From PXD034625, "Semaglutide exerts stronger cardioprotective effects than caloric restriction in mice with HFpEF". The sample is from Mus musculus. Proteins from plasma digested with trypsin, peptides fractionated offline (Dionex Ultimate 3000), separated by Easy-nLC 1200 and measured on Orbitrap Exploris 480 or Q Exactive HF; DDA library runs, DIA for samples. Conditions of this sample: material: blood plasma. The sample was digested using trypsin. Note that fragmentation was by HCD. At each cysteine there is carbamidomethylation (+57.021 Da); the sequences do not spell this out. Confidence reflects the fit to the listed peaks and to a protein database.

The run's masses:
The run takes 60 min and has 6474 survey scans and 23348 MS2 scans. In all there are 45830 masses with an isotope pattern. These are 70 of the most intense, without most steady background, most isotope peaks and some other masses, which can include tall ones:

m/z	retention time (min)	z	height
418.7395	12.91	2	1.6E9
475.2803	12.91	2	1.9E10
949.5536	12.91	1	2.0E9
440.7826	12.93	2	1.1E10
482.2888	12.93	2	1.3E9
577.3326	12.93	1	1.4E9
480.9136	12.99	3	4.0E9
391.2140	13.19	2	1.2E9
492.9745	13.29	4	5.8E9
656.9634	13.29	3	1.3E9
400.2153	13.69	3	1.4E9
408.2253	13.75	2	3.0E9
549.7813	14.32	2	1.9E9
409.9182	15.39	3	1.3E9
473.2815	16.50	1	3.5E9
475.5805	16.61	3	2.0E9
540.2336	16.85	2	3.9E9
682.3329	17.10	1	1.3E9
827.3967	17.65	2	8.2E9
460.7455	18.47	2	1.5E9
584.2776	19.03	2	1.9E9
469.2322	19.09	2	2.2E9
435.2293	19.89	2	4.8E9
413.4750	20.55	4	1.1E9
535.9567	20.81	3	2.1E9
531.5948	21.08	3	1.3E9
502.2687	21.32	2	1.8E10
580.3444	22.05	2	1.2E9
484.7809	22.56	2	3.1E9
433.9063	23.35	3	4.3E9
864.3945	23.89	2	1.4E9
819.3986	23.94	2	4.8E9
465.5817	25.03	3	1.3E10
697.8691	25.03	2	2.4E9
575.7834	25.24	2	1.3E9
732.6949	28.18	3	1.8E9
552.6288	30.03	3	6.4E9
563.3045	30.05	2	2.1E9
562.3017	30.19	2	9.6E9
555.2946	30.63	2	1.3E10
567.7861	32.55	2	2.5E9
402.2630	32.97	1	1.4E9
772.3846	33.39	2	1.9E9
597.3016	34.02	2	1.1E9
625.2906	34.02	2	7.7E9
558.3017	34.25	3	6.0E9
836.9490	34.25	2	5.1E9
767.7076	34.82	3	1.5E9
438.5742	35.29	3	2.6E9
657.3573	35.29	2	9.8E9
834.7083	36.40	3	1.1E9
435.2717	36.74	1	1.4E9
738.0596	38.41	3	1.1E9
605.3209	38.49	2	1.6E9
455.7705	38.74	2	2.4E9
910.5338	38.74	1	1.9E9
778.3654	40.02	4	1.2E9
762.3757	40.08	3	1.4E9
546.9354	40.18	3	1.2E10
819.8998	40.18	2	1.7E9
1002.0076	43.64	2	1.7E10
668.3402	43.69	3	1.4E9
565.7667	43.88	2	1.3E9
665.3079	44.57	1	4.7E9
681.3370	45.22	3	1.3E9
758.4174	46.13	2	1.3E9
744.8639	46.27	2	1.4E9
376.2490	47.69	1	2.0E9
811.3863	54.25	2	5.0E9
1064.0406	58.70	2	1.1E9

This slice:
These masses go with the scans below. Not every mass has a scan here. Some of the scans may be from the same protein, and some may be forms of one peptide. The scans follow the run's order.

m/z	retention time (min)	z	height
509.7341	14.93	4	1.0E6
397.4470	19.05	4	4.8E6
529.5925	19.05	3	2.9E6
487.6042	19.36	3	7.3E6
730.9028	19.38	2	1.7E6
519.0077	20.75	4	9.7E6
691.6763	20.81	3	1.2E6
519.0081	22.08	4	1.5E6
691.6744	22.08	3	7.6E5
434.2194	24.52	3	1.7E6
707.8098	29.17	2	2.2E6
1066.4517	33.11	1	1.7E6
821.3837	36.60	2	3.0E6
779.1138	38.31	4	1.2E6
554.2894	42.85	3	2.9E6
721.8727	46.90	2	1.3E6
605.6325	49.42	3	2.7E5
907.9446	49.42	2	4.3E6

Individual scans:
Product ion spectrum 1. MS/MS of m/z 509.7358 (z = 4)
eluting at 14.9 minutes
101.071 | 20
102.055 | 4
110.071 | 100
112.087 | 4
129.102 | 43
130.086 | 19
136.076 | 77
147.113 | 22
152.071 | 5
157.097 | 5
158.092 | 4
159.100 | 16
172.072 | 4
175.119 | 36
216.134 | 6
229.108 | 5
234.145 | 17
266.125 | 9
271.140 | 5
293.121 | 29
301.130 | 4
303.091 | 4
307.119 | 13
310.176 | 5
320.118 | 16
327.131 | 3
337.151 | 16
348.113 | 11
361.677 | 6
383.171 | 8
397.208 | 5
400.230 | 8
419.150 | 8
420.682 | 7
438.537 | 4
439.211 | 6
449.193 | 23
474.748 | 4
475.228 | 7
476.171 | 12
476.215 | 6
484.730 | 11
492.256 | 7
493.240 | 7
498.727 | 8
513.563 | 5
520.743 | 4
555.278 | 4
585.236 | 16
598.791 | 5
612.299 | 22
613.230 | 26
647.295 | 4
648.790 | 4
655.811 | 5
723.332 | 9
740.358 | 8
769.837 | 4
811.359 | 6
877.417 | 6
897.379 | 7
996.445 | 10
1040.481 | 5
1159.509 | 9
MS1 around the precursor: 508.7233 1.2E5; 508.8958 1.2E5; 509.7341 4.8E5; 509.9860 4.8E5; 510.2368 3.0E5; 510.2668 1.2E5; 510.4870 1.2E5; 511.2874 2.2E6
Sequences that fit: not identified

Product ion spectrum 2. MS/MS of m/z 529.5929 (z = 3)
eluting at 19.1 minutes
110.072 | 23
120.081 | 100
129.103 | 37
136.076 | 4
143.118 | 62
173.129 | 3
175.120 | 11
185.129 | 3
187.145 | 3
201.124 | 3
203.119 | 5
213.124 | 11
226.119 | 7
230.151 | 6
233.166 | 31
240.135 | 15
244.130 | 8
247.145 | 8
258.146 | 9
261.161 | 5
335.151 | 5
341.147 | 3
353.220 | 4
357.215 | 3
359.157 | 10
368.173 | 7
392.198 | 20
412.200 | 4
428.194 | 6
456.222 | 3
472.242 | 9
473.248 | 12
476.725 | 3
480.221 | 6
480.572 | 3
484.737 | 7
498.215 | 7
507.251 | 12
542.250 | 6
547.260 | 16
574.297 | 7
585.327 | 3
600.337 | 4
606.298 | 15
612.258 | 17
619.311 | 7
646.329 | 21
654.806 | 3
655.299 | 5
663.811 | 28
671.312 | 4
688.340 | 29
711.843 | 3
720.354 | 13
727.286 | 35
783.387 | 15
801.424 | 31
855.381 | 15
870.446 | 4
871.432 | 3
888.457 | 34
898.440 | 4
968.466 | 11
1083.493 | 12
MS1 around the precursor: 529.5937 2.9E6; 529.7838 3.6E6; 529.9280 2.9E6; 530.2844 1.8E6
Sequences that fit:
1) FLDKDLKDNYCR, very high
Peak annotations:
ion	m/z
Imm-F	120.081
y5	727.286
a2	233.166
y10++	663.811
y4	612.258
y9++	606.298
y6	855.381
y11++	720.354
y8	1083.493
y7	968.466
y1	175.120
int(DKD)	359.157
int(LDKD)	472.242
b4-NH3++	244.130
y3	498.215
y7++	484.737
b5	619.311
y6++	428.194
y8++	542.250
b2	261.161
y10-NH3++	655.299
y2	335.151
Imm-Y	136.076
y11+++	480.572
int(LDK)	357.215
y10-H2O++	654.806
y11-NH3++	711.843

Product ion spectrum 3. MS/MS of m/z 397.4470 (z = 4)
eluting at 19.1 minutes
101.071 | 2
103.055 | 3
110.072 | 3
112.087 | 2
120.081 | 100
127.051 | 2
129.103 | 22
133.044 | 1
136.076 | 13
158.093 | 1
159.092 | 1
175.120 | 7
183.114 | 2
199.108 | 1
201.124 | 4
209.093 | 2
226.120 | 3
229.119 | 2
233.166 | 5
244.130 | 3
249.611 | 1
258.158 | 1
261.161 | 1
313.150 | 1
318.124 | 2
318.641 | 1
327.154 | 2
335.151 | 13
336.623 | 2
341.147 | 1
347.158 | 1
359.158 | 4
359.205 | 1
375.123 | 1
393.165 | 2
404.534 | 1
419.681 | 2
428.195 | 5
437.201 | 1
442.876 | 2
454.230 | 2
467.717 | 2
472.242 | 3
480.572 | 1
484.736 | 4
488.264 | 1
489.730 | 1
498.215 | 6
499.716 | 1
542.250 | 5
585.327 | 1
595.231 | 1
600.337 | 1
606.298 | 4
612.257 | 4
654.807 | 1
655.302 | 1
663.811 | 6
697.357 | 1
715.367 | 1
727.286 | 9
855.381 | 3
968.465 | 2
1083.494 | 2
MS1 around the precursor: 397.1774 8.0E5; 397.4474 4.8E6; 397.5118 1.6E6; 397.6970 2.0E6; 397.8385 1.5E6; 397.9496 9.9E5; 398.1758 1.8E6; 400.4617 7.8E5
Same neutral mass as scan 2, in a different charge state and at about the same time. Shared peaks include scan 2's y6++, y7, y7++, y8, y8++, y9++, y10++ and y11+++.
Sequences that fit:
1) FLDKDLKDNYCR, very high
Peak annotations:
ion	m/z
Imm-F	120.081
Imm-Y	136.076
y2	335.151
y5	727.286
y1	175.120
y3	498.215
y10++	663.811
y8++	542.250
y6++	428.195
a2	233.166
int(LD-CO)	201.124
y4	612.257
y9++	606.298
int(DKD)	359.158
y7++	484.736
b4-NH3++	244.130
int(LDKD)	472.242
y6	855.381
y2-NH3	318.124
y8	1083.494
y7	968.465
Imm-R-NH3	112.087
y6-NH3++	419.681
int(LD)	229.119
y10+++	442.876
Imm-C(cam)	133.044
b2	261.161
y10-NH3++	655.302
y11+++	480.572
y1-NH3	158.093
b8++	488.264
y3++	249.611
y4-NH3	595.231
y10-H2O++	654.807
y9+++	404.534
b6-NH3	715.367

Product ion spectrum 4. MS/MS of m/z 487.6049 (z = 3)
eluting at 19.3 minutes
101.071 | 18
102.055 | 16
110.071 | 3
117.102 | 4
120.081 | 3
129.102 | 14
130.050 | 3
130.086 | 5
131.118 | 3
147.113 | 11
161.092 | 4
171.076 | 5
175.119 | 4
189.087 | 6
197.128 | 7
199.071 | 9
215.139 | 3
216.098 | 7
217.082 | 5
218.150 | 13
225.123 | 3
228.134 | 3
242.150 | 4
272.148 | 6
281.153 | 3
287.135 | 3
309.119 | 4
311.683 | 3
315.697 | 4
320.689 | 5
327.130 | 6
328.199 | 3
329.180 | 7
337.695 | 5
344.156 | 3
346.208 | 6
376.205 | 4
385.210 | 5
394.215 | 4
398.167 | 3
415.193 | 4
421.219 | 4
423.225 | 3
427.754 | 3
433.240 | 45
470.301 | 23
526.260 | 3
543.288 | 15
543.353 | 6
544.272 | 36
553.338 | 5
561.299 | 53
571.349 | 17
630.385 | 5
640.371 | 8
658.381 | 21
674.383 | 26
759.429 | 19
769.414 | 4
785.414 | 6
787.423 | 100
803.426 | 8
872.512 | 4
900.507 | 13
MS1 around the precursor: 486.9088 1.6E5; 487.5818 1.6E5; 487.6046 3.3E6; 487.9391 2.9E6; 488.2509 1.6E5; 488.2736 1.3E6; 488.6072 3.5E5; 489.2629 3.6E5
Sequences that fit:
1) LTVEKSELWVEK, high
Peak annotations:
ion	m/z
b7	787.423
y4	561.299
y4-NH3	544.272
y5	674.383
b6	658.381
a7	759.429
b5	571.349
Imm-E	102.055
y4-H2O	543.288
y1-H2O	129.102
b8	900.507
y1	147.113
int(SE-H2O)	199.071
y6	803.426
b6-H2O	640.371
b2-H2O	197.128
y5-NH3++	329.180
y6-H2O	785.414
a5	543.353
int(SE-CO)	189.087
y4-H2O++	272.148
y1-NH3	130.086
b6-H2O++	320.689
b7-H2O++	385.210
int(SE)	217.082
y5++	337.695
b5-H2O	553.338
a6	630.385
a8	872.512
b7++	394.215
b7-H2O	769.414
b2	215.139
y4++	281.153

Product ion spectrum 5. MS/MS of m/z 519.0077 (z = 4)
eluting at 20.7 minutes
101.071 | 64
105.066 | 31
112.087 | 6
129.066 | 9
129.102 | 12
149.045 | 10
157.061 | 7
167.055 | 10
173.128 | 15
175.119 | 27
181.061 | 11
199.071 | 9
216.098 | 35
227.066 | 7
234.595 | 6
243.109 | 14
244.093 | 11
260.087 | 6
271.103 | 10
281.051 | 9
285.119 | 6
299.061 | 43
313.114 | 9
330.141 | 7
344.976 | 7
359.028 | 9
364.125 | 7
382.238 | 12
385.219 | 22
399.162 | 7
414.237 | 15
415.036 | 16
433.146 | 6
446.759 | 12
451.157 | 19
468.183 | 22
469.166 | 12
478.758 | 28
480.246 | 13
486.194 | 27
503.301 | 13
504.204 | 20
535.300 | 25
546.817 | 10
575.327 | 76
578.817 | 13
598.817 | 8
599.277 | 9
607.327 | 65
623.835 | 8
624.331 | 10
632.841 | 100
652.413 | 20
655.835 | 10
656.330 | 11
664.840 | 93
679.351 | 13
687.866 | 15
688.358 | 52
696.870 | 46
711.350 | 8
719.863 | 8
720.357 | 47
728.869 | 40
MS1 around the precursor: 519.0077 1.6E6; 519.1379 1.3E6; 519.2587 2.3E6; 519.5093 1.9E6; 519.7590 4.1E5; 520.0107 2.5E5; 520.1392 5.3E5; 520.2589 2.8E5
Sequences that fit:
1) SQGGSSLQDGSLELM(ox)VHRR, very high
Peak annotations:
ion	m/z
y11-CH4SO++	632.841
y11++	664.840
y10-CH4SO++	575.327
y10++	607.327
Imm-Q	101.071
y12-NH3++	720.357
y12-CH4SO++	696.870
y12++	728.869
b2	216.098
y7++	478.758
b6-H2O	486.194
y1	175.119
y8++	535.300
b6	504.204
y6++	414.237
int(QGG)	243.109
y8-CH4SO++	503.301
y9++	578.817
y7-CH4SO++	446.759
y6-CH4SO++	382.238
y11-NH3++	656.330
y11-H2O++	655.835
y9-CH4SO++	546.817
b7-H2O	599.277
b4-NH3	313.114
b2-NH3	199.071
y12-H2O++	719.863
y10-NH3++	598.817
b4	330.141
b5-H2O	399.162
int(DGS)	260.087
Imm-R-NH3	112.087

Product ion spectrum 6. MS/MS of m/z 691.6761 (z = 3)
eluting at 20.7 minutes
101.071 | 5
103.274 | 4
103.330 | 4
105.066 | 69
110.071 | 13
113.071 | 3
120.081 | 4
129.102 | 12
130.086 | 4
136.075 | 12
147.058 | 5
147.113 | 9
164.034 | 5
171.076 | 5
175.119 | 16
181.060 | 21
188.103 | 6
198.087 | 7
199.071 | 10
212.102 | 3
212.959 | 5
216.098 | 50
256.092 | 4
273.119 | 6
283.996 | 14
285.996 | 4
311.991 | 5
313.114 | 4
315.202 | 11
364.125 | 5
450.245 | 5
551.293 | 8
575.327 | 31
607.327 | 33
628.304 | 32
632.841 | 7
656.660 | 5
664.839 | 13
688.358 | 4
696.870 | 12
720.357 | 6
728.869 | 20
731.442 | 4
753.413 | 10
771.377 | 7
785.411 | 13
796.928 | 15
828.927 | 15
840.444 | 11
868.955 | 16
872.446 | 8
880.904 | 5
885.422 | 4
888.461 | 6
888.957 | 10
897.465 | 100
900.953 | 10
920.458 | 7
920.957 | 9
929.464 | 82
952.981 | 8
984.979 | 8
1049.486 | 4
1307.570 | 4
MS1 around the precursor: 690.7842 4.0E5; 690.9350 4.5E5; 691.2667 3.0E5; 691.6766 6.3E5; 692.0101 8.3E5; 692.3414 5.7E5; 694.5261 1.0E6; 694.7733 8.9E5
Same neutral mass as scan 5, at another charge and at about the same time. The peaks in common include scan 5's b2, y1, y10++, y11++ and y12++.
Sequences that fit:
1) SQGGSSLQDGSLELM(ox)VHRR, moderate
2) SQGGSSLQDGSLELMVH(ox)RR, very low
Peak annotations (best match):
ion	m/z
y17-CH4SO++	897.465
y17++	929.464
b2	216.098
y10++	607.327
y10-CH4SO++	575.327
y12++	728.869
y16-CH4SO++	868.955
y1	175.119
y14++	828.927
y14-CH4SO++	796.928
y11++	664.839
y13++	785.411
Imm-H	110.071
y12-CH4SO++	696.870
y15-CH4SO++	840.444
b2-NH3	199.071
y16++	900.953
y13-CH4SO++	753.413
y17-NH3++	920.957
y15++	872.446
y18-NH3++	984.979
y17-H2O++	920.458
y11-CH4SO++	632.841
b2-H2O	198.087
y12-NH3++	720.357
b3	273.119
a2	188.103
Imm-Q	101.071
b4-NH3	313.114
b3-NH3	256.092

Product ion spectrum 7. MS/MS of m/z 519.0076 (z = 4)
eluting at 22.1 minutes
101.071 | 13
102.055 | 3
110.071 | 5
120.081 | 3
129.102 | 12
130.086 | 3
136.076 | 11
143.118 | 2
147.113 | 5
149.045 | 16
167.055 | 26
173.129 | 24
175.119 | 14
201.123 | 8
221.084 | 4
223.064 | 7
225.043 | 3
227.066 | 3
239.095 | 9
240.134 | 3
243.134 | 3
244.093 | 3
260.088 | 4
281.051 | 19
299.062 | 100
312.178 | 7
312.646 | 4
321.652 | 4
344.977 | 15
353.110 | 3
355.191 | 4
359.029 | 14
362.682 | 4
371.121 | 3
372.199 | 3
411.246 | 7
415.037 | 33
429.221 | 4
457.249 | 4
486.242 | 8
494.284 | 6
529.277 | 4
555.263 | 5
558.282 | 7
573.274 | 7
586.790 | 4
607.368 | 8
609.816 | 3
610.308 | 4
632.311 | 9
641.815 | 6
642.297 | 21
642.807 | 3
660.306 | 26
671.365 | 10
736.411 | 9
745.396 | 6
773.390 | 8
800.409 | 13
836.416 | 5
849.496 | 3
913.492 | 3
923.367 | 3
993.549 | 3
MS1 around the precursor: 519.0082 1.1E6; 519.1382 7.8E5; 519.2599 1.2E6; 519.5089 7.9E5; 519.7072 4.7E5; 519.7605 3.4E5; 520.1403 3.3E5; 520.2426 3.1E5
Sequences that fit:
1) RSQGGSSLQDGSLELM(ox)VHR, very high
Peak annotations:
ion	m/z
b7	660.306
b7-H2O	642.297
y1	175.119
Imm-Q	101.071
y6	800.409
y5	671.365
y6-CH4SO	736.411
a7	632.311
b5	486.242
b8	773.390
y5-CH4SO	607.368
y3	411.246
y2	312.178
y4	558.282
b6	573.274
a8	745.396
y11-H2O++	641.815
y4-CH4SO	494.284
Imm-H	110.071
b6-H2O	555.263
y10++	586.790
y9++	529.277
b7-H2O++	321.652
y7++	457.249
b4	429.221
int(DGS)	260.088
y7	913.492
y9-CH4SO	993.549
Imm-E	102.055
y7-CH4SO	849.496
b3	372.199

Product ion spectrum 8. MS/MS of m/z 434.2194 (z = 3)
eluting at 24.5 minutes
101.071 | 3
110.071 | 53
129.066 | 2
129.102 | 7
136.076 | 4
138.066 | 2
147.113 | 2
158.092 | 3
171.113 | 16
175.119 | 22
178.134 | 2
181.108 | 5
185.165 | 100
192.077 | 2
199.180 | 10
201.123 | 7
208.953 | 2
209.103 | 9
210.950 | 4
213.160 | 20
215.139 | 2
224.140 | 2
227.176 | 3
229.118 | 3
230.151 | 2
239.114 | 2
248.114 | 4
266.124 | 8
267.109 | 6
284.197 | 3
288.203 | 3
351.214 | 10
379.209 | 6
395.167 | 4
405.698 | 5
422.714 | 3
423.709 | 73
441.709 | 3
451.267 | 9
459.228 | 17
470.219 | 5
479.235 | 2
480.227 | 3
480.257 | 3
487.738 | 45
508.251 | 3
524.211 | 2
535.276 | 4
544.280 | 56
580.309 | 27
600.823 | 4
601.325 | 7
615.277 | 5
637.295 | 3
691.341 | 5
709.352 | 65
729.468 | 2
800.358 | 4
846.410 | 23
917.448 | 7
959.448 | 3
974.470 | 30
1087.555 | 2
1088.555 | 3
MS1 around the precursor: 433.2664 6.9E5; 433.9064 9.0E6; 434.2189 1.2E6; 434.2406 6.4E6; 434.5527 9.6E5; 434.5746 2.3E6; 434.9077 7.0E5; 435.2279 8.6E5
Sequences that fit:
1) VELDTKSYW(diox)K, very low
Peak annotations:
ion	m/z
y1-H2O	129.102
a2	201.123
y4	615.277
Imm-Y	136.076
b2	229.118
y6++	422.714
y7	959.448
y7++	480.227
y1	147.113

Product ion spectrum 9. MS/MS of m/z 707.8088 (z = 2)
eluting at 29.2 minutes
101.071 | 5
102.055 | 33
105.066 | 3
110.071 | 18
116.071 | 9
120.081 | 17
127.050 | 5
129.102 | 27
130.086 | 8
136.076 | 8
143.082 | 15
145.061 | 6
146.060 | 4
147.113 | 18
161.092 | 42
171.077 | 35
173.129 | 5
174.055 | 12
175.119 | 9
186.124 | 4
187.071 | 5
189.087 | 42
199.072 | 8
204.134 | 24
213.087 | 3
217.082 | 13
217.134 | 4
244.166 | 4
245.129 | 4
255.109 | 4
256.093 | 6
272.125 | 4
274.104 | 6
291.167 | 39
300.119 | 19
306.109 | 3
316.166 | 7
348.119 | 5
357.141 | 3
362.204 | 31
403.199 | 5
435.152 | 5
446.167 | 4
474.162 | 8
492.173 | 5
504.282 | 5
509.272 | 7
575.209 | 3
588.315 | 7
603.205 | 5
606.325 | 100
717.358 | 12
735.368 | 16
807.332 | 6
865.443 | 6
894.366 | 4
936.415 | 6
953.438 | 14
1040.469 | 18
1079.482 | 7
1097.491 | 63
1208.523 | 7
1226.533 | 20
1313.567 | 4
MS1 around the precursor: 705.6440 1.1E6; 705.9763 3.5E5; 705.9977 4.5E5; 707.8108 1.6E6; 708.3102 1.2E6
Sequences that fit:
1) TSEGSW(diox)EPFASGK, high
Peak annotations:
ion	m/z
y6	606.325
y10	1097.491
a2	161.092
b2	189.087
y3	291.167
b2-H2O	171.077
Imm-E	102.055
y4	362.204
y1-H2O	129.102
y2	204.134
y11	1226.533
b3-H2O	300.119
y1	147.113
y9	1040.469
Imm-F	120.081
y7	735.368
y8	953.438
int(SE)	217.082
y7-H2O	717.358
y1-NH3	130.086
int(SE-H2O)	199.072
y10-H2O	1079.482
y11-H2O	1208.523
int(PFA)	316.166
y5	509.272
y6-H2O	588.315
int(SEG-H2O)	256.093
int(SEG)	274.104
y8-NH3	936.415
int(GS)	145.061
int(EGSW(diox))	492.173
int(EG)	187.071
int(PFAS)	403.199
int(W(diox)E)	348.119
int(GS-H2O)	127.050
int(SW(diox)E)	435.152
int(PF-CO)	217.134
y2-H2O	186.124
int(PF)	245.129
y12	1313.567
b4-H2O	357.141
int(SW(diox))	306.109

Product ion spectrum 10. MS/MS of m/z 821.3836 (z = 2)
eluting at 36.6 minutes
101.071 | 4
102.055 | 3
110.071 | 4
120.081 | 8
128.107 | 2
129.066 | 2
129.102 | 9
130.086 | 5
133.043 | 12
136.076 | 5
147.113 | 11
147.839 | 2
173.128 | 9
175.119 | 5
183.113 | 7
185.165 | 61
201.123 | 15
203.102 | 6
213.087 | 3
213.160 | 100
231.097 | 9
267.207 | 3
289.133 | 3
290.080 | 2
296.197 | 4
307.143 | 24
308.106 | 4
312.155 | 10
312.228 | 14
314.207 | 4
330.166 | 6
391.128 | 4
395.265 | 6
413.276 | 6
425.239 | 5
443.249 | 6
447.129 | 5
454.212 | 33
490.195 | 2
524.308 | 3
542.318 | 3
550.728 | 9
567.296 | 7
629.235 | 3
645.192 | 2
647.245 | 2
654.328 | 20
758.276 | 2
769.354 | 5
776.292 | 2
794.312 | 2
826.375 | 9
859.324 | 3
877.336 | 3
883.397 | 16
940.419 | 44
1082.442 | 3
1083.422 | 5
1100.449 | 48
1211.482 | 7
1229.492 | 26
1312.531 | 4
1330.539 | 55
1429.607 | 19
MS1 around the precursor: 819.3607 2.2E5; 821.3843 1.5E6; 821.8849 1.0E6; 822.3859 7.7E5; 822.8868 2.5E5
Sequences that fit:
1) VLVTECGGGDSIFCK, very high
Peak annotations:
ion	m/z
b2	213.160
a2	185.165
y12	1330.539
y10	1100.449
y9	940.419
y3	454.212
y11	1229.492
y2	307.143
y5	654.328
y13	1429.607
y8	883.397
int(VT)	201.123
b3	312.228
Imm-C(cam)	133.043
y1	147.113
int(VTE-H2O)	312.155
y7	826.375
y10++	550.728
int(VT-CO)	173.128
int(TE)	231.097
y1-H2O	129.102
Imm-F	120.081
int(VT-H2O)	183.113
y11-H2O	1211.482
y4	567.296
b4	413.276
int(LVTE)	443.249
int(TE-CO)	203.102
int(VTE)	330.166
b4-H2O	395.265
y1-NH3	130.086
y10-NH3	1083.422
y6	769.354
int(FC)	308.106
int(LVT)	314.207
int(TEC)	391.128
int(LVT-H2O)	296.197
y12-H2O	1312.531
Imm-E	102.055
b5-H2O	524.308
y10-H2O	1082.442
int(TE-H2O)	213.087
y2-H2O	289.133
b5	542.318
int(EC)	290.080
int(VTEC)	490.195

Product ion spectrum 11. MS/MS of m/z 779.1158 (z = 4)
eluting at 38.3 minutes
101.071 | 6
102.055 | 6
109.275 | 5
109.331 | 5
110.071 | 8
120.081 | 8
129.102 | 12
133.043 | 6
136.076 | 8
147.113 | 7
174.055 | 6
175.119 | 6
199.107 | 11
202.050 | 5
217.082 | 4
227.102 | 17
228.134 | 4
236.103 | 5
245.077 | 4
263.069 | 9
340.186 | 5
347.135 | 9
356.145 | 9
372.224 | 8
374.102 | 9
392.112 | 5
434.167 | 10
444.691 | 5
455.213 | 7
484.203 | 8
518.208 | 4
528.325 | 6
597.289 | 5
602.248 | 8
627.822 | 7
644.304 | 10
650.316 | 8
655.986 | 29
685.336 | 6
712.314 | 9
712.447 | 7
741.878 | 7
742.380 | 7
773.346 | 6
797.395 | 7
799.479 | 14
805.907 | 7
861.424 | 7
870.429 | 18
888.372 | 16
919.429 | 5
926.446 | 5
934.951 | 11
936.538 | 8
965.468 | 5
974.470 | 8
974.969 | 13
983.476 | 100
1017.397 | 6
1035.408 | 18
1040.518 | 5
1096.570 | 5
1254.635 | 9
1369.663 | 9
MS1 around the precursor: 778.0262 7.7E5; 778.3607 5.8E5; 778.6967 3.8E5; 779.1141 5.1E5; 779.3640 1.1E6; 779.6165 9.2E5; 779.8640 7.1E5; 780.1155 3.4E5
Sequences that fit:
1) W(diox)QSPLEDM(ox)IPEEQLDSACHSALRPQK, high
Peak annotations:
ion	m/z
y17++	983.476
y17+++	655.986
y15++	870.429
b8	1035.408
int(PE)	227.102
b7	888.372
y7	799.479
y17-NH3++	974.969
y1-H2O	129.102
y16++	934.951
int(PE-CO)	199.107
b5	644.304
b3	434.167
y11	1254.635
int(EDM(ox)-H2O)	374.102
b2	347.135
int(DM(ox))	263.069
int(PEE)	356.145
y12	1369.663
int(PEEQLD)	712.314
int(PEEQ)	484.203
y8	936.538
y3	372.224
y17-H2O++	974.470
Imm-H	110.071
int(PLEDM(ox))	602.248
y1	147.113
y6	712.447
y14++	805.907
int(PLED)	455.213
y14-NH3++	797.395
y13++ 13C	742.380
y13++	741.878
y11++	627.822
y15-H2O++	861.424
b6	773.346
y12++	685.336
Imm-E	102.055
y4	528.325
Imm-C(cam)	133.043
Imm-Q	101.071
b8-H2O	1017.397
y9	1096.570
int(EDM(ox))	392.112
int(PEEQL)	597.289
int(PLE)	340.186
int(ED-CO)	217.082
int(ED)	245.077

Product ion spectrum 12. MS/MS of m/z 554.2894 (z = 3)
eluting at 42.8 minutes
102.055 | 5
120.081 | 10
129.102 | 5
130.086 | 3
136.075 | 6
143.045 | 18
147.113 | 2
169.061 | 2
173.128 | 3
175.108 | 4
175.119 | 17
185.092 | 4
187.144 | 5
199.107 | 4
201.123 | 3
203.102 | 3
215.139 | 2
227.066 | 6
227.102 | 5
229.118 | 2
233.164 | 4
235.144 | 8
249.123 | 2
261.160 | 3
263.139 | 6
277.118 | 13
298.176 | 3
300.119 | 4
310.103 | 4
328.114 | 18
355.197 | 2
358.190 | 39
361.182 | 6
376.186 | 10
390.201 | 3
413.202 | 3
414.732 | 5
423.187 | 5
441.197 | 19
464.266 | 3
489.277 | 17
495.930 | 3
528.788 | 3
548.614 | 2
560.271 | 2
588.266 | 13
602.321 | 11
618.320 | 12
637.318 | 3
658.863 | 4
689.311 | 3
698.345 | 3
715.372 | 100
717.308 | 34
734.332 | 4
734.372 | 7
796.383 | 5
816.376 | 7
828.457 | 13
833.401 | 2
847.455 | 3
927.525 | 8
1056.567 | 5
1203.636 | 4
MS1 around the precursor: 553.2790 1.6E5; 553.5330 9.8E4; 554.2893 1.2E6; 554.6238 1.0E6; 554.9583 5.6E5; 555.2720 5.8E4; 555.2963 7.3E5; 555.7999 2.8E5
Sequences that fit: unassigned

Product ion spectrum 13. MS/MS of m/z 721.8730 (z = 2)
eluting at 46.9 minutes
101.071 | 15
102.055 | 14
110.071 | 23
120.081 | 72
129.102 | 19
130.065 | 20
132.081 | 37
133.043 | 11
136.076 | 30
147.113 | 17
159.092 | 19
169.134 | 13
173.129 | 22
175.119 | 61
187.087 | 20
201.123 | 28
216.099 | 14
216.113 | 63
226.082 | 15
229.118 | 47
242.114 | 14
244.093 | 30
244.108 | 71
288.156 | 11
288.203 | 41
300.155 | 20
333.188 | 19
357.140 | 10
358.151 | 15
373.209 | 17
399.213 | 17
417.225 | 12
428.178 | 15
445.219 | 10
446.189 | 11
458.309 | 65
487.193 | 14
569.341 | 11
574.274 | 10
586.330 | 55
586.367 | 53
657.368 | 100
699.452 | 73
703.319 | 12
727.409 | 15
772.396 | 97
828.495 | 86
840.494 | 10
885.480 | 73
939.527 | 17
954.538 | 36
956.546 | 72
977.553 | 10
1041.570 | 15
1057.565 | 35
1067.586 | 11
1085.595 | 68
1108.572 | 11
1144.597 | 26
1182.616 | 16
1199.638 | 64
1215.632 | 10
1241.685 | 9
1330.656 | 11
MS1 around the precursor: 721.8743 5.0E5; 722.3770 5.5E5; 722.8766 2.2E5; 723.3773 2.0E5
Sequences that fit:
1) GWNEQELQGILR, very high
Peak annotations:
ion	m/z
y7	828.495
y6	699.452
y8	956.546
b2	244.108
y9	1085.595
y4	458.309
y10	1199.638
a2	216.113
y1	175.119
y5	586.367
y2	288.203
int(NE)	244.093
Imm-W	159.092
y8-NH3	939.527
y10-NH3	1182.616
int(NE-H2O)	226.082
b3	358.151
Imm-Q	101.071
b4	487.193
int(NE-CO)	216.099
Imm-E	102.055
y9-H2O	1067.586
y5-NH3	569.341

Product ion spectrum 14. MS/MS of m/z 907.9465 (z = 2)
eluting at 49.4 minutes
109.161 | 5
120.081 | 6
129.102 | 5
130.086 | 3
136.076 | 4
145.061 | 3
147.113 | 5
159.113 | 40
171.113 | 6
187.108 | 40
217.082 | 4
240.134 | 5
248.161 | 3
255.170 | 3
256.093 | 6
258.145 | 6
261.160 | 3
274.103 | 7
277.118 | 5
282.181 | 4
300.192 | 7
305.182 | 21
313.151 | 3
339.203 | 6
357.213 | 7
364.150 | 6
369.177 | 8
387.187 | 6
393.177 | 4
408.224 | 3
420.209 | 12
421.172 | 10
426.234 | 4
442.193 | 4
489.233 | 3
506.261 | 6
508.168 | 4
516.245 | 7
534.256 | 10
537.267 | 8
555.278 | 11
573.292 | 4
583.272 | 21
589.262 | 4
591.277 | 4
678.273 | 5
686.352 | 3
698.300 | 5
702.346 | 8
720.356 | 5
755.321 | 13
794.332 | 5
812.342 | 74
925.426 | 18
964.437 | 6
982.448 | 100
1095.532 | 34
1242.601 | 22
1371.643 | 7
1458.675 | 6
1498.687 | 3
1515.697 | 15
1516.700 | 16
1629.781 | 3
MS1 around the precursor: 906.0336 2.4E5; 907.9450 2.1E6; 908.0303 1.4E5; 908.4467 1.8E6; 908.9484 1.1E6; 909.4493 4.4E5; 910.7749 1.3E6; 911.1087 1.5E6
Sequences that fit:
1) SVIGSEFIGIGGDYDGTK, very high
Peak annotations:
ion	m/z
y10	982.448
y8	812.342
b2	187.108
a2	159.113
y11	1095.532
y12	1242.601
y3	305.182
y5	583.272
y9	925.426
y15 13C	1516.700
y15	1515.697
y7	755.321
y4	420.209
b6-H2O	555.278
int(GSEF)	421.172
b7-H2O	702.346
y13	1371.643
b3	300.192
int(GSE)	274.103
b4	357.213
int(GSE-H2O)	256.093
y14	1458.675
y10-H2O	964.437
int(SEF)	364.150
int(IGSE)	387.187
int(IGS)	258.145
Imm-F	120.081
int(IG)	171.113
b4-H2O	339.203
int(IGS-H2O)	240.134
y1	147.113
b7	720.356
y8-H2O	794.332
y6	698.300
y1-H2O	129.102
int(EF)	277.118
int(SE)	217.082
b3-H2O	282.181
b6	573.292
Imm-Y	136.076
b5-H2O	426.234
int(FI)	261.160
y2	248.161
int(GS)	145.061
y1-NH3	130.086

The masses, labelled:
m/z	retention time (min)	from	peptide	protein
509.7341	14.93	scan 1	no label	-
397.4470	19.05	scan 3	FLDKDLKDNYCR	Mst1
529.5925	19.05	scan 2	FLDKDLKDNYCR	Mst1
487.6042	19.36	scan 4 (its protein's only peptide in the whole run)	LTVEKSELWVEK	Itpr2 (rests on one peptide)
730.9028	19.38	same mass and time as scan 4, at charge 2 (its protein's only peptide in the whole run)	LTVEKSELWVEK	Itpr2 (rests on one peptide)
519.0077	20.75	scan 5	SQGGSSLQDGSLELM(ox)VHRR	Man2b1
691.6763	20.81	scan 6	SQGGSSLQDGSLELM(ox)VHRR (uncertain)	Man2b1, if the peptide is right
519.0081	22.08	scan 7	RSQGGSSLQDGSLELM(ox)VHR	Man2b1
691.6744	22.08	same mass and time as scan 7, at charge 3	RSQGGSSLQDGSLELM(ox)VHR	Man2b1
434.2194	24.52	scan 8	VELDTKSYW(diox)K (only a guess)	Ttr, if the peptide is right
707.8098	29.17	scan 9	TSEGSW(diox)EPFASGK	Ttr
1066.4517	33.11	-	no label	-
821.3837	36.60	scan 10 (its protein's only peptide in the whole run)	VLVTECGGGDSIFCK	Kdr (rests on one peptide)
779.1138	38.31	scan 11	W(diox)QSPLEDM(ox)IPEEQLDSACHSALRPQK	Dpep2
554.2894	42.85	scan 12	no label	-
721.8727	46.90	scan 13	GWNEQELQGILR	Dpep2
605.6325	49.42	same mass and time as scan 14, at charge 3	SVIGSEFIGIGGDYDGTK	Dpep2
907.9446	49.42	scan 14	SVIGSEFIGIGGDYDGTK	Dpep2

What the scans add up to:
- Scans 5 and 7: 2 peptides of Lysosomal alpha-mannosidase (Man2b1, O09159). These scans cover residues 798-817 of its 1013 residues. Scan 6 may belong here too.
- Scans 11, 13 and 14: 3 peptides of Dipeptidase 2 (Dpep2, Q8C255). These scans cover residues 341-358, 381-392 and 411-436 of its 478 residues.